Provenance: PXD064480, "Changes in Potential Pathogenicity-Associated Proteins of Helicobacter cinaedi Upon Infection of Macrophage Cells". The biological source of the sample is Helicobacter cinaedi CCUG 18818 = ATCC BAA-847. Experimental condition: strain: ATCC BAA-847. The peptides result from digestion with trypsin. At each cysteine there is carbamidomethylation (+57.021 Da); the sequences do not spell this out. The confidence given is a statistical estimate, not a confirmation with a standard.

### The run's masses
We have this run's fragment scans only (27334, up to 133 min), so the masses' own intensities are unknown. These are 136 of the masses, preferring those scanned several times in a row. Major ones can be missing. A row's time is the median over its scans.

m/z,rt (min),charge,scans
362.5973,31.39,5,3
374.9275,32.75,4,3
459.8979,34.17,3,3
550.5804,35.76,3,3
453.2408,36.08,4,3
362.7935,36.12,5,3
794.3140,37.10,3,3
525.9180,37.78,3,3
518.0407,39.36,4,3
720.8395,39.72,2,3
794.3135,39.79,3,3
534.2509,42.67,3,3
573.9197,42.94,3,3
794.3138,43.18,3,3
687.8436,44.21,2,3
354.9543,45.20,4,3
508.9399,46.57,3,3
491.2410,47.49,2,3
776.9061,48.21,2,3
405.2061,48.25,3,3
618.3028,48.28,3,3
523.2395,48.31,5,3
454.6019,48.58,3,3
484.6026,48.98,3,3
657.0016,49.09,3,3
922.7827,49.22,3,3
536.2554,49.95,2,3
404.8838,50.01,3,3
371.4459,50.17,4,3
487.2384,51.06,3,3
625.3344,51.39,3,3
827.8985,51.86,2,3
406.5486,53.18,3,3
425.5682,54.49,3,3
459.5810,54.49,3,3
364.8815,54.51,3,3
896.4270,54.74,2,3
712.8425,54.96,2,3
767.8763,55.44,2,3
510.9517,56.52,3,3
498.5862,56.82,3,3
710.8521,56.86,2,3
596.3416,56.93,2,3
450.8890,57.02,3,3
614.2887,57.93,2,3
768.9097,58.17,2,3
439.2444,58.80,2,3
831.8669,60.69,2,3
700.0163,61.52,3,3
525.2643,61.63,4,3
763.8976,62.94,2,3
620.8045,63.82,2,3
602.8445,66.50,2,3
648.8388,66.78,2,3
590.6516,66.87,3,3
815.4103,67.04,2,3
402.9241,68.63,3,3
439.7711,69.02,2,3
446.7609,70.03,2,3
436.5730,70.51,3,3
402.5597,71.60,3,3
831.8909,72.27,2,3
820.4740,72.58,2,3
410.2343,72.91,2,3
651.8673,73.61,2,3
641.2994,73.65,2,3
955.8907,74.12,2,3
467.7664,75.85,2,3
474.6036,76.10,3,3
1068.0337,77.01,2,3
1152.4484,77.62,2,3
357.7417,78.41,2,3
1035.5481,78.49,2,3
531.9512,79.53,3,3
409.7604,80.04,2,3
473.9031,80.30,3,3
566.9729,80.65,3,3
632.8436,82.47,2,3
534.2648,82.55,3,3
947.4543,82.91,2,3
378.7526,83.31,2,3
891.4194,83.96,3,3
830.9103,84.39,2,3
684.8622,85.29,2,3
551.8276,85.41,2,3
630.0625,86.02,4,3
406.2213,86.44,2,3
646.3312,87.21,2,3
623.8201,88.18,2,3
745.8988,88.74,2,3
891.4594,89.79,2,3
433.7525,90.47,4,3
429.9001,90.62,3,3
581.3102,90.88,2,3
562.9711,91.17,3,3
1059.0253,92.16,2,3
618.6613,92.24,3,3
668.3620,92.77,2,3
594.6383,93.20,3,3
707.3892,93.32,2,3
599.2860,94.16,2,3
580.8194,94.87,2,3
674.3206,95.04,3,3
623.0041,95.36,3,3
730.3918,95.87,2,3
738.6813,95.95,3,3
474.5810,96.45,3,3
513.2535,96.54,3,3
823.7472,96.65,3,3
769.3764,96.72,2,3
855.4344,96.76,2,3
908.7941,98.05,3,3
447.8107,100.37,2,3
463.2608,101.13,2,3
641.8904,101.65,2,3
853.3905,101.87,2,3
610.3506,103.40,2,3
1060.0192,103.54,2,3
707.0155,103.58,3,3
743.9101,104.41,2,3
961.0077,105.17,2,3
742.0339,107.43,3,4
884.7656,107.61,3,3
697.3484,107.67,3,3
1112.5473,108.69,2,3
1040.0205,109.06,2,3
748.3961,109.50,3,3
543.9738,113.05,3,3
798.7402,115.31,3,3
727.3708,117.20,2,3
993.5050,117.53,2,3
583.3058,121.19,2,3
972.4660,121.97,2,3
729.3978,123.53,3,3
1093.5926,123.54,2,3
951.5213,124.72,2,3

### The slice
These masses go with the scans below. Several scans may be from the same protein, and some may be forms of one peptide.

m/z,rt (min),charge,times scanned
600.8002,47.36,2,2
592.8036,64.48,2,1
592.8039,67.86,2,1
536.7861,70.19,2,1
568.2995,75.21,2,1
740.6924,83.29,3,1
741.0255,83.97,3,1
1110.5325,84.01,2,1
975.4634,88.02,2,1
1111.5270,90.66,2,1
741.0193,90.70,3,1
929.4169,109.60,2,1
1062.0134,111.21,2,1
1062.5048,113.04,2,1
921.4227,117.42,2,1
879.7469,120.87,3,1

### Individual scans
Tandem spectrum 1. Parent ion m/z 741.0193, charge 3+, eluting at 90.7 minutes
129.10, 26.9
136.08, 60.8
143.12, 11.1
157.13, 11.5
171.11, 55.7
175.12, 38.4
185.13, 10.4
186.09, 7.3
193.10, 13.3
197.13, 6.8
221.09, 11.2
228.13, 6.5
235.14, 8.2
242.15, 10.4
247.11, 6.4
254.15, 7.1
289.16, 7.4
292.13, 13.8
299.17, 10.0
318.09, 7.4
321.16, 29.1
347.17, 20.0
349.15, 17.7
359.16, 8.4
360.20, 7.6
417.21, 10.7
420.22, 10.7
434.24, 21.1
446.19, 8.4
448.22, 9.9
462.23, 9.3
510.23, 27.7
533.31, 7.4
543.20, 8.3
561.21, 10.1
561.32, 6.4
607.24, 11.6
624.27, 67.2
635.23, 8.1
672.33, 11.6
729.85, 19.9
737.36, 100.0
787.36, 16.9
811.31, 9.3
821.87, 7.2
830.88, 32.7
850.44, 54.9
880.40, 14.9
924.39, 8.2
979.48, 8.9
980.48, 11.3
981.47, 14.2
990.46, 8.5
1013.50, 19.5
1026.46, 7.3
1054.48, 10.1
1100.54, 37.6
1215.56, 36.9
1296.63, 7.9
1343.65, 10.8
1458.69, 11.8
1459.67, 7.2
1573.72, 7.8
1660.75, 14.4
Ranked matches:
* LGAGYVSN(deam)DKDSYILNYGDR, near certain, 99%
From: Outer membrane protein (HCBAA847_0961, A0AAI8MM87)
Assignments: Imm-Y (136.08); a2 (143.12); b2 (171.11); y1 (175.12); int. GAG (186.09); int. GY-CO (193.10); int. GY (221.09); int. LN (228.13); b3 (242.15); y4-NH3^2 (247.11); int. AGY (292.13); b4 (299.17); int. SN(deam)D (318.09); y3 (347.17); int. GAGY (349.15); int. N(deam)DK (359.16); y7-NH3^2 (417.21); a5 (434.24); int. SN(deam)DK (446.19); int. LNYG (448.22); b5 (462.23); y4 (510.23); y5-NH3 (607.24); y5 (624.27); y11^2 (672.33); y12^2 (729.85); y6 (737.36); y13^2 (787.36); y14-H2O^2 (821.87); y14^2 (830.88); y7 (850.44); y15^2 (880.40); y17^2 (990.46); y8 (1013.50); y19^2 (1054.48); y9 (1100.54); y10 (1215.56); y11 (1343.65); y12 (1458.69); y13 (1573.72); y14 (1660.75)

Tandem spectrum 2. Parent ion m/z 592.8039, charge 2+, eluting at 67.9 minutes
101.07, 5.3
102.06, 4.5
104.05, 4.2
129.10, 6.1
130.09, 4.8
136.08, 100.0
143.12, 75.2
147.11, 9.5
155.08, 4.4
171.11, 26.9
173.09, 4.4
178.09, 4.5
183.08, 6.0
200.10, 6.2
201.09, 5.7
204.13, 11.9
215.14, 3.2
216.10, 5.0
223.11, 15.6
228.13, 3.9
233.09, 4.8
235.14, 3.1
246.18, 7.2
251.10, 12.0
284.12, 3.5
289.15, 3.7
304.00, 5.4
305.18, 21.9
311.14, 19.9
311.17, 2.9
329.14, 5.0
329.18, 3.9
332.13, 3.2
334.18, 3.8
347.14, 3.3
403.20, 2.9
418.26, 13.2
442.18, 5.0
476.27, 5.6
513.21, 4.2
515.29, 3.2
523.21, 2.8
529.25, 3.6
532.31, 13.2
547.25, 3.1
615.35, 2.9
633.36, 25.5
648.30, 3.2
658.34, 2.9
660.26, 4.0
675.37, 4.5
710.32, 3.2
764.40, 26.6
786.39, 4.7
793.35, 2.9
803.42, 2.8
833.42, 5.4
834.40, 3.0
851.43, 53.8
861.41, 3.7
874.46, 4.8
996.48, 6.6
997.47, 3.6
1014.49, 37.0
Ranked matches:
* AVYSMTNLTGK, near certain, 99%
From: Outer membrane protein (HCBAA847_0961, A0AAI8MM87)
Assignments: Imm-M (104.05); y1-H2O (129.10); y1-NH3 (130.09); Imm-Y (136.08); a2 (143.12); y1 (147.11); b2 (171.11); y2 (204.13); int. TN (216.10); int. YS-CO (223.11); int. NL (228.13); int. MT (233.09); int. YS (251.10); y3 (305.18); int. TNL-H2O (311.17); int. TNL (329.18); b3 (334.18); int. MTN (347.14); b4-H2O (403.20); y4 (418.26); y5 (532.31); y6-H2O (615.35); y6 (633.36); y7 (764.40); y8-H2O (833.42); y8-NH3 (834.40); y8 (851.43); y9-H2O (996.48); y9-NH3 (997.47); y9 (1014.49)
Another precursor seems to contribute: EAQMAEIEAQQATEVK [z=3] - b2 (201.09); y2 (246.18); b3 (329.14); y4 (476.27); b6 (660.26); y6 (675.37); y7 (803.42); y8 (874.46)

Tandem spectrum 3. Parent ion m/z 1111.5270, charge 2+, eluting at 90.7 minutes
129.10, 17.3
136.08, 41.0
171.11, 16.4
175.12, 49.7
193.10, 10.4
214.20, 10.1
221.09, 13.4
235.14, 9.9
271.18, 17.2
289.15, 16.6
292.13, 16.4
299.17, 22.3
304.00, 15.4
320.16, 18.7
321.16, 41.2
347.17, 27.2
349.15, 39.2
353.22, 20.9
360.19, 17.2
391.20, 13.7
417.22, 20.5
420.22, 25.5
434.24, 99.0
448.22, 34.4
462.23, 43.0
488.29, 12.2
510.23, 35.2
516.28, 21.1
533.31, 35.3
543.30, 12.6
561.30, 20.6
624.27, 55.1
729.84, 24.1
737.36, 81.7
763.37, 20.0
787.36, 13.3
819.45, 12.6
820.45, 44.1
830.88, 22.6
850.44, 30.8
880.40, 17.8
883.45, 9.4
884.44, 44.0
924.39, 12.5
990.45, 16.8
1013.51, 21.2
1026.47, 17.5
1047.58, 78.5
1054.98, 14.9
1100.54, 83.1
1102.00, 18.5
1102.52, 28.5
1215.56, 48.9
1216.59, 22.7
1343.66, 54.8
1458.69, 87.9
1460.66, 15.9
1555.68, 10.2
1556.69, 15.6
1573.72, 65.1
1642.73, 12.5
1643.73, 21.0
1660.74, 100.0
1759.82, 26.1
Ranked matches:
* LGAGYVSN(deam)DKDSYILNYGDR picked at isotope +1, very likely, 90%
From: Outer membrane protein (HCBAA847_0961, A0AAI8MM87)
Assignments: Imm-Y (136.08); b2 (171.11); y1 (175.12); int. GY-CO (193.10); int. GY (221.09); a4 (271.18); int. AGY (292.13); b4 (299.17); int. GYV (320.16); y3 (347.17); int. GAGY (349.15); int. LNY (391.20); a5 (434.24); int. LNYG (448.22); b5 (462.23); y4 (510.23); a6 (533.31); b6-H2O (543.30); b6 (561.30); y5 (624.27); y12^2 (729.84); y6 (737.36); b8 (763.37); y13^2 (787.36); y14^2 (830.88); y7 (850.44); y15^2 (880.40); y17^2 (990.45); y8 (1013.51); y9 (1100.54); p-NH3^2 (1102.52); y10 (1215.56); y11 (1343.66); y12 (1458.69); y13-NH3 (1556.69); y13 (1573.72); y14-H2O (1642.73); y14-NH3 (1643.73); y14 (1660.74); y15 (1759.82)

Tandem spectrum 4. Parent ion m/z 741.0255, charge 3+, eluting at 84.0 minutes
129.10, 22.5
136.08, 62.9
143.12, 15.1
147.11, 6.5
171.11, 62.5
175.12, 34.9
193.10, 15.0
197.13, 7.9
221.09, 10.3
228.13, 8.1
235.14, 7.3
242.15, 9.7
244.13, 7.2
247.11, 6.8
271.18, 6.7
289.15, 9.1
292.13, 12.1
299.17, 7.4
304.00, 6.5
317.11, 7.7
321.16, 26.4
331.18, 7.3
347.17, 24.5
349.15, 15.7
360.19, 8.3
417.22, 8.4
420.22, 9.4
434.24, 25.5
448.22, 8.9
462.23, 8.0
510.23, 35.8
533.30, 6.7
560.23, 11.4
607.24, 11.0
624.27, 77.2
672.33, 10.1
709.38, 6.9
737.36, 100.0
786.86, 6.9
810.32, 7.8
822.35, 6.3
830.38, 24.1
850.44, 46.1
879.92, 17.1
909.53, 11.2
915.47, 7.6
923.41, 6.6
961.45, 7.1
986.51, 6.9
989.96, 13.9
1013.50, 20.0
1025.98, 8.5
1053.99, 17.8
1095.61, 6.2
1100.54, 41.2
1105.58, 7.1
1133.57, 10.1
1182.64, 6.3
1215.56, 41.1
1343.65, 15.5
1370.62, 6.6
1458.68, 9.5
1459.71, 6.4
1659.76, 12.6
Ranked matches:
* LGAGYVSNDKDSYILNYGDR picked at isotope +1, near certain, 99%
From: Outer membrane protein (HCBAA847_0961, A0AAI8MM87)
Assignments: Imm-Y (136.08); a2 (143.12); b2 (171.11); y1 (175.12); int. GY-CO (193.10); int. GY (221.09); int. LN (228.13); b3 (242.15); int. DK (244.13); y4-NH3^2 (247.11); a4 (271.18); int. AGY (292.13); b4 (299.17); int. SND (317.11); y3 (347.17); int. GAGY (349.15); y7-NH3^2 (417.22); a5 (434.24); int. LNYG (448.22); b5 (462.23); y4 (510.23); y5-NH3 (607.24); y5 (624.27); y11^2 (672.33); y6 (737.36); y13^2 (786.86); y14^2 (830.38); y7 (850.44); y15^2 (879.92); y16^2 (961.45); y17^2 (989.96); y8 (1013.50); y19^2 (1053.99); y9 (1100.54); y10 (1215.56); y11 (1343.65); b13 (1370.62); y12 (1458.68); y14 (1659.76)

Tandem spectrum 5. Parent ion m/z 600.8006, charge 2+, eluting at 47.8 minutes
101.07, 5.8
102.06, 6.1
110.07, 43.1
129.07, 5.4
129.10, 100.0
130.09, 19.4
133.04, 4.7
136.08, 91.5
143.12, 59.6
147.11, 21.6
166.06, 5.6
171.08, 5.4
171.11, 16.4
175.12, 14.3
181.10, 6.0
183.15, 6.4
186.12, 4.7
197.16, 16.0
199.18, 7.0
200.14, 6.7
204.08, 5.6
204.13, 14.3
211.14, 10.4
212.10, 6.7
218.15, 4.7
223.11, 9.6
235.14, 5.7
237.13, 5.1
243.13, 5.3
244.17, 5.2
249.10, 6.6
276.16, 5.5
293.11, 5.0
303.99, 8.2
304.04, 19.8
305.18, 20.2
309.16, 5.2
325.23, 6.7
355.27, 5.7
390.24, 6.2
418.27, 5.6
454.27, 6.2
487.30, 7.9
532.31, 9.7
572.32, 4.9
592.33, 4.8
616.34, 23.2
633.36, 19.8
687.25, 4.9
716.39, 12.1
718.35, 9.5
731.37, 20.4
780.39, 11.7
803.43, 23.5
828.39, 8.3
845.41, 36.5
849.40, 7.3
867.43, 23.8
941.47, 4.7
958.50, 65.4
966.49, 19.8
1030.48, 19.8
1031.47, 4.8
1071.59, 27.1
Relative to scan 2, the neutral mass is about 15.99 Da heavier. Recurring here: scan 2's b2, y1, y2, y3, y4, y5 and y6. Moved by the same mass: scan 2's y7 to 780.39, y8 to 867.43, y9 to 1030.48.
Ranked matches:
* AVYSM(ox)TNLTGK, near certain, 99%
From: Outer membrane protein (HCBAA847_0961, A0AAI8MM87)
Assignments: y1-H2O (129.10); y1-NH3 (130.09); Imm-Y (136.08); a2 (143.12); y1 (147.11); b2 (171.11); y2-H2O (186.12); y2 (204.13); y3 (305.18); y4 (418.27); y5 (532.31); y6-NH3 (616.34); y6 (633.36); y7-CH4SO (716.39); y7 (780.39); y8-CH4SO (803.43); y8-H2O (849.40); y8 (867.43); y9-CH4SO (966.49); y9 (1030.48)

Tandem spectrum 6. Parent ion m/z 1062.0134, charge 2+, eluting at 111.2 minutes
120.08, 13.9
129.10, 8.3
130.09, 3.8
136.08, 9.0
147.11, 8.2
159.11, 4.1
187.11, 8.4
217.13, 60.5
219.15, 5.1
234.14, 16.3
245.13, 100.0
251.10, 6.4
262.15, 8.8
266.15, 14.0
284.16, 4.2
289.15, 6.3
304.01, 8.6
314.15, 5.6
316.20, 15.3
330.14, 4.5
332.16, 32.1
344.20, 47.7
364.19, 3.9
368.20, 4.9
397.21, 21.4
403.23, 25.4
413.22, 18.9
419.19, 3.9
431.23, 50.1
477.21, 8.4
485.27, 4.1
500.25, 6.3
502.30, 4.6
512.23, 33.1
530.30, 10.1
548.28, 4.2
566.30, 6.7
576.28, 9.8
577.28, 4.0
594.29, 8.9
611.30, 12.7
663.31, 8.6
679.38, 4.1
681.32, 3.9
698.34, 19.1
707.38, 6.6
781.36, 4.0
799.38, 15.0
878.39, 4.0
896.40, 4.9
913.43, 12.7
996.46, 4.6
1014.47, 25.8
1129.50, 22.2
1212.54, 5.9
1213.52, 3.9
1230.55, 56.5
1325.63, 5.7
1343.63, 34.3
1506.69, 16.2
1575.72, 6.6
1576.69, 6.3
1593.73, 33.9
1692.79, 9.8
Ranked matches:
* VSPFVSYLTDTNTSVDYSK, near certain, 99%
From: Outer membrane protein (HCBAA847_0961, A0AAI8MM87)
Assignments: Imm-F (120.08); y1-H2O (129.10); y1-NH3 (130.09); Imm-Y (136.08); y1 (147.11); a2 (159.11); b2 (187.11); int. PF-CO (217.13); y2 (234.14); int. PF (245.13); int. SY (251.10); b3-H2O (266.15); b3 (284.16); int. SPF-H2O (314.15); int. SPF (332.16); int. PFV (344.20); int. SYL (364.19); y3 (397.21); a4 (403.23); b4-H2O (413.22); b4 (431.23); a5 (502.30); y4 (512.23); b5 (530.30); int. PFVSY (594.29); y5 (611.30); y12-H2O^2 (663.31); y6 (698.34); int. PFVSYL (707.38); y7 (799.38); y8-NH3 (896.40); y8 (913.43); y9-H2O (996.46); y9 (1014.47); y10 (1129.50); y11-H2O (1212.54); y11-NH3 (1213.52); y11 (1230.55); y12-H2O (1325.63); y12 (1343.63); y13 (1506.69); y14-H2O (1575.72); y14-NH3 (1576.69); y14 (1593.73); y15 (1692.79)

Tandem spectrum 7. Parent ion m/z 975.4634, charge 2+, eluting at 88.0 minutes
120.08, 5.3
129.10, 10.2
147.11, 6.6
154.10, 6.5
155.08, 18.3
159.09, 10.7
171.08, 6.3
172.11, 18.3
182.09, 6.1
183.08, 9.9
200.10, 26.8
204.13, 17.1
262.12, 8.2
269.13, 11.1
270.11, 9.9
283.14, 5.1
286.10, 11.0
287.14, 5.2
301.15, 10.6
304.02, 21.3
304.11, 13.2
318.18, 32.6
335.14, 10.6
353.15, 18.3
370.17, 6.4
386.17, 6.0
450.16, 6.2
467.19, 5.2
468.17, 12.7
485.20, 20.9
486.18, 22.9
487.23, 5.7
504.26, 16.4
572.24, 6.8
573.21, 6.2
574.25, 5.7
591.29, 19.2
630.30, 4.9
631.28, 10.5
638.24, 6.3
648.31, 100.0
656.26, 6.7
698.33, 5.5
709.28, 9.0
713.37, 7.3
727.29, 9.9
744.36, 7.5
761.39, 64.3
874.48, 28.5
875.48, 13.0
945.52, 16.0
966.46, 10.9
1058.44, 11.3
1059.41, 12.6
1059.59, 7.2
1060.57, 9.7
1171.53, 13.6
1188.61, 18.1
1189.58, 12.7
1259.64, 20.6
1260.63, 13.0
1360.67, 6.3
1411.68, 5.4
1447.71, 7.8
Ranked matches:
* QASTDSTAENAIIGSWNGK, near certain, 99%
From: Outer membrane protein (HCBAA847_0961, A0AAI8MM87)
Assignments: y1-H2O (129.10); y1 (147.11); Imm-W (159.09); a2 (172.11); b2-H2O (182.09); b2-NH3 (183.08); b2 (200.10); y2 (204.13); b3-H2O (269.13); b3-NH3 (270.11); int. STD-H2O (286.10); b3 (287.14); y3-NH3 (301.15); int. STD (304.11); y3 (318.18); b4-H2O (370.17); int. AENA (386.17); b5-H2O (485.20); b5-NH3 (486.18); y4-NH3 (487.23); y4 (504.26); b6-H2O (572.24); b6-NH3 (573.21); y5-NH3 (574.25); y5 (591.29); y6-H2O (630.30); y6-NH3 (631.28); y6 (648.31); y7-NH3 (744.36); y7 (761.39); y8 (874.48); y9 (945.52); p-H2O^2 (966.46); b11-H2O (1058.44); b11-NH3 (1059.41); b12-H2O (1171.53); y11 (1188.61); y12 (1259.64); y13 (1360.67); y14 (1447.71)

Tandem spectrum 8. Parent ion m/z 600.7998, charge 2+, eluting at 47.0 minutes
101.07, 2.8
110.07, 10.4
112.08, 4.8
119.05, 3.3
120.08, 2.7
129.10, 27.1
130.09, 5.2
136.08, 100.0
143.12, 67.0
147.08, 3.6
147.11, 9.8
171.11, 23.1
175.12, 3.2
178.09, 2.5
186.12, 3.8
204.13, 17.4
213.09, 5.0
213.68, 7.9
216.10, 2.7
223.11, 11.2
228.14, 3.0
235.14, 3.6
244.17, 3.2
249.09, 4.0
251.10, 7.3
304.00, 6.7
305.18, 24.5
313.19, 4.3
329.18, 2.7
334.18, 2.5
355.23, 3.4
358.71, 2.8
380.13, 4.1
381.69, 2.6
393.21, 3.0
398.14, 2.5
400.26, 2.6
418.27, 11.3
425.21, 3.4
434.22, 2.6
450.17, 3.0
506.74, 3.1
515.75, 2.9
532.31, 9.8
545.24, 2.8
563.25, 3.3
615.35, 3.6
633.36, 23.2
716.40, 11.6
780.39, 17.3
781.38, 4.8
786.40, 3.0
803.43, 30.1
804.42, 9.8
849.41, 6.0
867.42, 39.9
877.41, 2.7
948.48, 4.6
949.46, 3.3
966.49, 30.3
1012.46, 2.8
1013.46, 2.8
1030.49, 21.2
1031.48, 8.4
Same precursor as scan 5. Shared peaks include that scan's y2, y3, y4, y5, y6, y7, y8 and y9.
Ranked matches:
* AVYSM(ox)TNLTGK, near certain, 99%
From: Outer membrane protein (HCBAA847_0961, A0AAI8MM87)
Assignments: y1-H2O (129.10); y1-NH3 (130.09); Imm-Y (136.08); a2 (143.12); y1 (147.11); b2 (171.11); y2-H2O (186.12); y2 (204.13); int. TN (216.10); int. YS-CO (223.11); int. NL (228.14); int. YS (251.10); y3 (305.18); int. TNL (329.18); b3 (334.18); int. YSM(ox)-H2O (380.13); y7-H2O^2 (381.69); int. YSM(ox) (398.14); y4-H2O (400.26); y4 (418.27); y8-H2O^2 (425.21); y8^2 (434.22); int. SM(ox)TN (450.17); y9-H2O^2 (506.74); y9^2 (515.75); y5 (532.31); y6-H2O (615.35); y6 (633.36); y7 (780.39); y8-CH4SO (803.43); y8-H2O (849.41); y8 (867.42); y9-CH4SO (966.49); y9-NH3 (1013.46); y9 (1030.49)

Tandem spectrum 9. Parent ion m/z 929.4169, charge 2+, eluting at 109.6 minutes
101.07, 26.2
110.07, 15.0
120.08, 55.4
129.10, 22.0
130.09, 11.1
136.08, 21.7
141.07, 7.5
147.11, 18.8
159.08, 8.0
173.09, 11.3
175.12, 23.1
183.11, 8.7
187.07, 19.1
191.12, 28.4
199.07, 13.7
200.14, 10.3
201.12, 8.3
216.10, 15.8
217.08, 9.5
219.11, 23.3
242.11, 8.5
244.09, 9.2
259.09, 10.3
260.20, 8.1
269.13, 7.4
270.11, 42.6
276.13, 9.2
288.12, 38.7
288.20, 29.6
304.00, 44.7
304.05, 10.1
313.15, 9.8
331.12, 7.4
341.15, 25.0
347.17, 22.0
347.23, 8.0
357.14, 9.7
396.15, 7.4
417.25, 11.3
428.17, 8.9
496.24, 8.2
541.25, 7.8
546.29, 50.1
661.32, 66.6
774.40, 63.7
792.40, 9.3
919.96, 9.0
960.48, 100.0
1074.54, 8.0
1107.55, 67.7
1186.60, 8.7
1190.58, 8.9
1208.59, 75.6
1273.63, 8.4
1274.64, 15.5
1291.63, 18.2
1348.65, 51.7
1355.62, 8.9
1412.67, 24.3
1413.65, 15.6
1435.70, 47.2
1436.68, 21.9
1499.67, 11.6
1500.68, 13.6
Ranked matches:
* ADTASGM(ox)TFWIDEELR, near certain, 99%
From: Outer membrane protein (HCBAA847_0961, A0AAI8MM87)
Assignments: Imm-F (120.08); a2 (159.08); int. TA (173.09); y1 (175.12); b2 (187.07); int. DT-H2O (199.07); int. ASG (216.10); int. DT (217.08); int. EE (259.09); b3-H2O (270.11); b3 (288.12); y2 (288.20); b4-H2O (341.15); y3 (417.25); b5-H2O (428.17); y4 (546.29); y5 (661.32); y6 (774.40); y7 (960.48); y8 (1107.55); y9-H2O (1190.58); y9 (1208.59); y10-CH4SO (1291.63); y11-CH4SO (1348.65); y10 (1355.62); y12-CH4SO (1435.70); y12 (1499.67); y12 isotope (1500.68)

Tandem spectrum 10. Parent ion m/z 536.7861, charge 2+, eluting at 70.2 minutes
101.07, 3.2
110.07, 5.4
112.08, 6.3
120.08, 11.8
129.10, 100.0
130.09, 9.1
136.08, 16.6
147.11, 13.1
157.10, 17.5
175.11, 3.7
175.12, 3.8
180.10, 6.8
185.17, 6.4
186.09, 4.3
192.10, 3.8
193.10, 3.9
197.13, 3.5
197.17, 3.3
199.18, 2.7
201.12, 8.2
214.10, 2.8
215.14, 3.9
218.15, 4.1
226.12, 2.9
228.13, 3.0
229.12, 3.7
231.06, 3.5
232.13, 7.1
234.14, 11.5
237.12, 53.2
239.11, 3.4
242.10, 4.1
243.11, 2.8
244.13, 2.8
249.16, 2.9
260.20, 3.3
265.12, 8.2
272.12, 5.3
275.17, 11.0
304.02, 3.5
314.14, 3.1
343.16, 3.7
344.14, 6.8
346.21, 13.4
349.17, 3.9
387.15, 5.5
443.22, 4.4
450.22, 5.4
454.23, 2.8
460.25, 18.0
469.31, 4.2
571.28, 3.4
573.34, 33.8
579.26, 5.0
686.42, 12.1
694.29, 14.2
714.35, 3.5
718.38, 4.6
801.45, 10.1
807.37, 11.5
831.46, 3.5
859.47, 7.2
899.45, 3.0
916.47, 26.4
Ranked matches:
* GVDDILNAGAK, near certain, 99%
From: Outer membrane protein (HCBAA847_0961, A0AAI8MM87)
Assignments: a2 (129.10); y1-NH3 (130.09); y1 (147.11); b2 (157.10); int. NA (186.09); y2-NH3 (201.12); y2 (218.15); int. LN (228.13); int. DI (229.12); int. DD (231.06); int. NAG (243.11); a3 (244.13); b3 (272.12); y3 (275.17); int. NAGA (314.14); int. DDI (344.14); y4 (346.21); b4 (387.15); y5-NH3 (443.22); y5 (460.25); y6 (573.34); y7 (686.42); y8 (801.45); y9-NH3 (899.45); y9 (916.47)

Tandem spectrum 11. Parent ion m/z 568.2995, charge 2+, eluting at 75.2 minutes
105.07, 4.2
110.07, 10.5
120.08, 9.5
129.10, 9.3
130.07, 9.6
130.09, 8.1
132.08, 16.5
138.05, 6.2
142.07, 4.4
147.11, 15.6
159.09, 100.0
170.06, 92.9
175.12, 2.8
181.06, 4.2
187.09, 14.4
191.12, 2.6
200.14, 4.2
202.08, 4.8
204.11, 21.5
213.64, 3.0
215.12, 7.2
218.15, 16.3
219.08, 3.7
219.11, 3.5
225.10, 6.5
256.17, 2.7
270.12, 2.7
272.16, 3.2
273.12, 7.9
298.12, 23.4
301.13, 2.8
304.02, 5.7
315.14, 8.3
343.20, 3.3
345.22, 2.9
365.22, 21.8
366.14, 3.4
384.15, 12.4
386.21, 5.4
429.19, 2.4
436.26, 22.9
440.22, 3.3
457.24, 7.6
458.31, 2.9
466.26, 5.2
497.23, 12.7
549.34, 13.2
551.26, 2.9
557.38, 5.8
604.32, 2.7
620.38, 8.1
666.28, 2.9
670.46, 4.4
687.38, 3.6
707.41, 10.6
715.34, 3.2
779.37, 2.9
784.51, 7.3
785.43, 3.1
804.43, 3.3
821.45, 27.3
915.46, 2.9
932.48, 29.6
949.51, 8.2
Ranked matches:
* WQNSALAFAK, near certain, 99%
From: Outer membrane protein (HCBAA847_0961, A0AAI8MM87)
Assignments: Imm-F (120.08); y1-H2O (129.10); y1-NH3 (130.09); y1 (147.11); Imm-W (159.09); int. AF-CO (191.12); y2-H2O (200.14); int. NS (202.08); y2 (218.15); int. AF (219.11); int. ALA (256.17); int. SAL (272.16); int. NSA (273.12); b2-NH3 (298.12); b2 (315.14); int. SALA (343.20); y3 (365.22); int. NSAL (386.21); b3 (429.19); y4 (436.26); y9-H2O^2 (466.26); y5 (549.34); y6 (620.38); y7 (707.41); y8-NH3 (804.43); y8 (821.45); y9-NH3 (932.48); y9 (949.51)

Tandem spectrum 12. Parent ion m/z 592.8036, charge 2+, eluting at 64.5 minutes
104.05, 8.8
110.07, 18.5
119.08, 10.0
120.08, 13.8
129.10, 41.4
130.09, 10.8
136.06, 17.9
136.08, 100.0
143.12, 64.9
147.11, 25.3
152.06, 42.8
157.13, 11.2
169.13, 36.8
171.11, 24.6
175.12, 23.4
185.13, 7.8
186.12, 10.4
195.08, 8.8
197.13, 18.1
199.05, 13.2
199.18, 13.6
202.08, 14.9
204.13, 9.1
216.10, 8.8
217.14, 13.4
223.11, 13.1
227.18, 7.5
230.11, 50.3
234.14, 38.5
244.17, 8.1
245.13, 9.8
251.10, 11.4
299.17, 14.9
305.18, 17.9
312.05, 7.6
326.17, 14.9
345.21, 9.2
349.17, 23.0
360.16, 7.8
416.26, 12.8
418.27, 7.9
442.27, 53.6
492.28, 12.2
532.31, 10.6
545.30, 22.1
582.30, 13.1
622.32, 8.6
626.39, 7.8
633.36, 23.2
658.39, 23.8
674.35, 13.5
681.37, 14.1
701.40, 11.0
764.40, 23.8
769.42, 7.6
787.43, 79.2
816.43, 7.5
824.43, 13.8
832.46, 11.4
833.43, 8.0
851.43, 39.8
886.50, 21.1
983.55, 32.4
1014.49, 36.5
The same precursor as scan 2, but 3 min earlier. Shared peaks include scan 2's y2, y3, y4, y5, y6, y7, y8 and y9.
Ranked matches:
* AVYSMTNLTGK, near certain, 99%
From: Outer membrane protein (HCBAA847_0961, A0AAI8MM87)
Assignments: Imm-M (104.05); y1-H2O (129.10); y1-NH3 (130.09); Imm-Y (136.08); a2 (143.12); y1 (147.11); b2 (171.11); y2-H2O (186.12); y2 (204.13); y3 (305.18); y4 (418.27); y5 (532.31); y6 (633.36); y7 (764.40); y8 (851.43); y9 (1014.49)

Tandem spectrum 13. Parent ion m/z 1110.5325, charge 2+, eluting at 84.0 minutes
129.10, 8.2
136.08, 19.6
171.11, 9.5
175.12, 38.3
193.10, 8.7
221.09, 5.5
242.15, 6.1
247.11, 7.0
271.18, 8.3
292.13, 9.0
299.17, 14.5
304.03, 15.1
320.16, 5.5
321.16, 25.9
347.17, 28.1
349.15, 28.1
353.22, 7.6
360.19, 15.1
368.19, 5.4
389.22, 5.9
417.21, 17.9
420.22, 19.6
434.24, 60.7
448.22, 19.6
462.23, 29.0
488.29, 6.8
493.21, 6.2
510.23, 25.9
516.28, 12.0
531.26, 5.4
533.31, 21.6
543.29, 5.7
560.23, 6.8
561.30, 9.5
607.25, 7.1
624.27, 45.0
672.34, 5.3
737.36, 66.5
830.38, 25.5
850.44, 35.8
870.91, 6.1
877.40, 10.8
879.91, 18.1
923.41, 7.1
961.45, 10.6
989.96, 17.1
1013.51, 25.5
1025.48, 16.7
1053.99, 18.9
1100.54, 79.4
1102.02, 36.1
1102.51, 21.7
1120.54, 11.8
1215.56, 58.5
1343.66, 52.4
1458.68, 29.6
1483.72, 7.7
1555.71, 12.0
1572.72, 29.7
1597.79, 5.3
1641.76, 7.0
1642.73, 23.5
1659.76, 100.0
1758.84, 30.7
Relative to scan 1, the neutral mass is about 0.99 Da lighter. The peaks in common include scan 1's y6, y7, y8, y9, y10, y11, y11^2 and y12. Moved by the same mass, divided by the ion's charge: that scan's y13 to 1572.72, y14 to 1659.76, y14^2 to 830.38, y15^2 to 879.91, y17^2 to 989.96.
Ranked matches:
* LGAGYVSNDKDSYILNYGDR, near certain, 99%
From: Outer membrane protein (HCBAA847_0961, A0AAI8MM87)
Assignments: Imm-Y (136.08); b2 (171.11); y1 (175.12); int. GY-CO (193.10); int. GY (221.09); b3 (242.15); a4 (271.18); int. AGY (292.13); b4 (299.17); int. GYV (320.16); y3 (347.17); int. GAGY (349.15); a5 (434.24); int. LNYG (448.22); b5 (462.23); y4-NH3 (493.21); y4 (510.23); a6 (533.31); b6-H2O (543.29); b6 (561.30); y5-NH3 (607.25); y5 (624.27); y11^2 (672.34); y6 (737.36); y14^2 (830.38); y7 (850.44); y15-H2O^2 (870.91); b9 (877.40); y15^2 (879.91); y16^2 (961.45); y17^2 (989.96); y8 (1013.51); y18^2 (1025.48); y19^2 (1053.99); y9 (1100.54); p-NH3^2 (1102.02); b11-H2O (1102.51); b11 (1120.54); y10 (1215.56); y11 (1343.66); y12 (1458.68); b14 (1483.72); y13-NH3 (1555.71); y13 (1572.72); y14-H2O (1641.76); y14-NH3 (1642.73); y14 (1659.76); y15 (1758.84)

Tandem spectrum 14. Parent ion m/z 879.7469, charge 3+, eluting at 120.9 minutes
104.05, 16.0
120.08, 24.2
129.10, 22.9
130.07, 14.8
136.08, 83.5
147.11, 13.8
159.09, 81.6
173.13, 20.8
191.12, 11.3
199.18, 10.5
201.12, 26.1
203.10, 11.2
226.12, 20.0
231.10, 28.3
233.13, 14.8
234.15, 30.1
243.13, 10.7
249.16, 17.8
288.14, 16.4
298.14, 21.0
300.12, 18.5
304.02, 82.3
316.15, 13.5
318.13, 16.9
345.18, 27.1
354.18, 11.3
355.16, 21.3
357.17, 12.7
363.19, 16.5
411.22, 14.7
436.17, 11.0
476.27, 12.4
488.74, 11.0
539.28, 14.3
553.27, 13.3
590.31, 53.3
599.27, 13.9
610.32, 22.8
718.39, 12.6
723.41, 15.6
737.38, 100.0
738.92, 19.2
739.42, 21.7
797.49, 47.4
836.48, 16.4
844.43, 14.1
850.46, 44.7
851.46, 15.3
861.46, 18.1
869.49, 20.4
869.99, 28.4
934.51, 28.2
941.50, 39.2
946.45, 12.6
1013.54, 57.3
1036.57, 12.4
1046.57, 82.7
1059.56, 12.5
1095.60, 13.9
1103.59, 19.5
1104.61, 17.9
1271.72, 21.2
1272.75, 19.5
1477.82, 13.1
Ranked matches:
* GGMSGAGVGASLGYGDTWYIFGGIESK, very likely, 90%
From: Outer membrane protein (HCBAA847_0961, A0AAI8MM87)
Assignments: Imm-M (104.05); Imm-F (120.08); y1-H2O (129.10); Imm-Y (136.08); y1 (147.11); Imm-W (159.09); y2 (234.15); y3-H2O (345.18); int. GGIE (357.17); y3 (363.19); y4 (476.27); y6 (590.31); b8-H2O (599.27); y7 (737.38); y8 (850.46); y9 (1013.54)

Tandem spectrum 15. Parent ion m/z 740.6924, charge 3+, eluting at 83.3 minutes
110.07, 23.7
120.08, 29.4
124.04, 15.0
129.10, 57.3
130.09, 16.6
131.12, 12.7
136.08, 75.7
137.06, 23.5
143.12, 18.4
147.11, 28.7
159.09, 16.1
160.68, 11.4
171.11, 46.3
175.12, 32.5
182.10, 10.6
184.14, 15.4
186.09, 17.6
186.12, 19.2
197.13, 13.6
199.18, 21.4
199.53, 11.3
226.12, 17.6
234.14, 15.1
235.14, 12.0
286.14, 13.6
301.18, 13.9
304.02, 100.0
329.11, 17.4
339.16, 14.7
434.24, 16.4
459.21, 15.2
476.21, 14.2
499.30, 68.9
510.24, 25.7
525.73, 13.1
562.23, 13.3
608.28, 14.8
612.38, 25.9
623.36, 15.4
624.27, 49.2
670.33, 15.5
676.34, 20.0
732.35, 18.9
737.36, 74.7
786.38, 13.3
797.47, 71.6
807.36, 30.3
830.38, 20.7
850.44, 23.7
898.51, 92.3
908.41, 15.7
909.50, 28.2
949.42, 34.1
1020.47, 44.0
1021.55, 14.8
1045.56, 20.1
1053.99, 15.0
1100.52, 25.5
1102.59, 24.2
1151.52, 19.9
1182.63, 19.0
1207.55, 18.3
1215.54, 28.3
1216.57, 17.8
Same neutral mass as scan 13, at another charge. Recurring here: that scan's y1, y4, y5, y6, y7, y9, y14^2 and y19^2.
Ranked matches:
* LGAGYVSNDKDSYILNYGDR, near certain, 99%
From: Outer membrane protein (HCBAA847_0961, A0AAI8MM87)
Assignments: Imm-Y (136.08); a2 (143.12); b2 (171.11); y1 (175.12); int. GAG (186.09); y4 (510.24); y10^2 (608.28); y5 (624.27); y6 (737.36); y14^2 (830.38); y7 (850.44); y19^2 (1053.99); y9 (1100.52); b12 (1207.55)

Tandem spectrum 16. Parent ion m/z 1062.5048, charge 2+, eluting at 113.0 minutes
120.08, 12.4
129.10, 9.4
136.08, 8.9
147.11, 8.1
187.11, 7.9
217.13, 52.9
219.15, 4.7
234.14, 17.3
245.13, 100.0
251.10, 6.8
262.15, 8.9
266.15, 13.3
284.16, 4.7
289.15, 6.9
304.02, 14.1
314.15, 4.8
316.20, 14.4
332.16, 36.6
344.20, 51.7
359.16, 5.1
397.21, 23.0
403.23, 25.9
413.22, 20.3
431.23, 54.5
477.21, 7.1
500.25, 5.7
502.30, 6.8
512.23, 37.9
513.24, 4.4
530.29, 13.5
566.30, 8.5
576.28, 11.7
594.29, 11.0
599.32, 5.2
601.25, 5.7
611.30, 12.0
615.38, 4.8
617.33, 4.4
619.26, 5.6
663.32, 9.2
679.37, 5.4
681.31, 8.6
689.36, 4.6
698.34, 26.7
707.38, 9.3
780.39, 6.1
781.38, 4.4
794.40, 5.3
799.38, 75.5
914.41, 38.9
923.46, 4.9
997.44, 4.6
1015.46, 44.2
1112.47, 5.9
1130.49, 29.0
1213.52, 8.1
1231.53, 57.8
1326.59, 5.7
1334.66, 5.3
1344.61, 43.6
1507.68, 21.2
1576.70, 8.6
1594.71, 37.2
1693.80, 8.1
Against scan 6, this peptide measures about 0.98 Da heavier. The peaks in common include that scan's b5, y1, y2, y3, y4, y5, y6 and y7. Moved by the same mass: that scan's y8 to 914.41, y9 to 1015.46, y10 to 1130.49, y11 to 1231.53, y12 to 1344.61.
Ranked matches:
* VSPFVSYLTDTN(deam)TSVDYSK, near certain, 99%
From: Outer membrane protein (HCBAA847_0961, A0AAI8MM87)
Assignments: Imm-F (120.08); y1-H2O (129.10); Imm-Y (136.08); y1 (147.11); b2 (187.11); int. PF-CO (217.13); y2 (234.14); int. PF (245.13); int. SY (251.10); b3-H2O (266.15); b3 (284.16); int. SPF-H2O (314.15); int. SPF (332.16); int. PFV (344.20); y3 (397.21); a4 (403.23); b4-H2O (413.22); b4 (431.23); a5 (502.30); y4 (512.23); b5 (530.29); int. PFVSY (594.29); b6-H2O (599.32); y5 (611.30); b6 (617.33); y6-NH3 (681.31); y6 (698.34); int. PFVSYL (707.38); b7 (780.39); y7-H2O (781.38); y7 (799.38); y8 (914.41); y9-H2O (997.44); y9 (1015.46); y10-H2O (1112.47); y10 (1130.49); y11-H2O (1213.52); y11 (1231.53); y12 (1344.61); y13 (1507.68); y14-H2O (1576.70); y14 (1594.71)

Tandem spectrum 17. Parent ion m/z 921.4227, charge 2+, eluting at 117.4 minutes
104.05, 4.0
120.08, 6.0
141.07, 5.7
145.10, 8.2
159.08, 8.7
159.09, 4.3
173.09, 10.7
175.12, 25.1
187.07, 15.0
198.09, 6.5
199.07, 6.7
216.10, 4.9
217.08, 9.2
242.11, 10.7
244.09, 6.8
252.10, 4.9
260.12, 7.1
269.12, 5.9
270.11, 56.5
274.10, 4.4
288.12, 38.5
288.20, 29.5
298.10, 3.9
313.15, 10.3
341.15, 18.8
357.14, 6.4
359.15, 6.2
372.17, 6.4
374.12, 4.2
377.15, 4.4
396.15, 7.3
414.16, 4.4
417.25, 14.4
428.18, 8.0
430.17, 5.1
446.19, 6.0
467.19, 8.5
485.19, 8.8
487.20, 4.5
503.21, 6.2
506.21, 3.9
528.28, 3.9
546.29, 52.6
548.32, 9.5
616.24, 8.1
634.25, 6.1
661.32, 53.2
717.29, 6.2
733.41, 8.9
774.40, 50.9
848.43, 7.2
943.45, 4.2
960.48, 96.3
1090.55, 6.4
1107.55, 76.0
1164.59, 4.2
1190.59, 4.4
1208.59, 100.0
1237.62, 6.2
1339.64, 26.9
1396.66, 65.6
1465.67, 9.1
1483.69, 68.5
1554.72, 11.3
Against scan 9, this peptide measures about 15.99 Da lighter. Shared peaks include that scan's y2, y3, y4, y5, y6, y7, y8 and y9. Shifted by that mass: scan 9's y10 to 1339.64, y12 to 1483.69.
Ranked matches:
* ADTASGMTFWIDEELR, near certain, 99%
From: Outer membrane protein (HCBAA847_0961, A0AAI8MM87)
Assignments: Imm-M (104.05); Imm-F (120.08); int. TA-CO (145.10); a2 (159.08); Imm-W (159.09); int. TA (173.09); y1 (175.12); b2 (187.07); int. ASG-H2O (198.09); int. DT-H2O (199.07); int. ASG (216.10); int. DT (217.08); a3 (260.12); b3-H2O (270.11); b3 (288.12); y2 (288.20); b4-H2O (341.15); int. DEE (374.12); int. SGMT (377.15); y3 (417.25); b5-H2O (428.18); b5 (446.19); int. IDEE (487.20); b6 (503.21); y4-H2O (528.28); y4 (546.29); b7-H2O (616.24); b7 (634.25); y5 (661.32); b8-H2O (717.29); y6 (774.40); y7-NH3 (943.45); y7 (960.48); y8 (1107.55); y9-H2O (1190.59); y9 (1208.59); y10 (1339.64); y11 (1396.66); y12-H2O (1465.67); y12 (1483.69); y13 (1554.72)
Another precursor seems to contribute: FSHIPPYQSVIQEFELDNAPIYR [z=3] - b3 (372.17); y4 (548.32); y7 (848.43); y9 (1090.55); y10 (1237.62)

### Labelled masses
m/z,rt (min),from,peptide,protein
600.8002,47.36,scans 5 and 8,AVYSM(ox)TNLTGK,Outer membrane protein (A0AAI8MM87)
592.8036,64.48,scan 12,AVYSMTNLTGK,Outer membrane protein (A0AAI8MM87)
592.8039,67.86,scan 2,AVYSMTNLTGK,Outer membrane protein (A0AAI8MM87)
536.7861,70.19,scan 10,GVDDILNAGAK,Outer membrane protein (A0AAI8MM87)
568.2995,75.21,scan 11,WQNSALAFAK,Outer membrane protein (A0AAI8MM87)
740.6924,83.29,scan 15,LGAGYVSNDKDSYILNYGDR,Outer membrane protein (A0AAI8MM87)
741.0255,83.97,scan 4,LGAGYVSNDKDSYILNYGDR picked at isotope +1,Outer membrane protein (A0AAI8MM87)
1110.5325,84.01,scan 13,LGAGYVSNDKDSYILNYGDR,Outer membrane protein (A0AAI8MM87)
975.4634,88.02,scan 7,QASTDSTAENAIIGSWNGK,Outer membrane protein (A0AAI8MM87)
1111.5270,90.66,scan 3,LGAGYVSN(deam)DKDSYILNYGDR picked at isotope +1,Outer membrane protein (A0AAI8MM87)
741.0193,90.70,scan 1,LGAGYVSN(deam)DKDSYILNYGDR,Outer membrane protein (A0AAI8MM87)
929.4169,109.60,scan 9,ADTASGM(ox)TFWIDEELR,Outer membrane protein (A0AAI8MM87)
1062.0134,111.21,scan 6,VSPFVSYLTDTNTSVDYSK,Outer membrane protein (A0AAI8MM87)
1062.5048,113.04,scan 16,VSPFVSYLTDTN(deam)TSVDYSK,Outer membrane protein (A0AAI8MM87)
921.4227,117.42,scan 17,ADTASGMTFWIDEELR,Outer membrane protein (A0AAI8MM87)
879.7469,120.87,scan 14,GGMSGAGVGASLGYGDTWYIFGGIESK,Outer membrane protein (A0AAI8MM87)

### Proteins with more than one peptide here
- Scans 1, 2, 3, 4, 5, 6, 7, 8, 9, 10, 11, 12, 13, 14, 15, 16 and 17: 8 peptides of Outer membrane protein (HCBAA847_0961, A0AAI8MM87). These scans cover residues 213-231, 235-245, 263-289, 296-315, 323-349 and 394-422 of its 425 residues.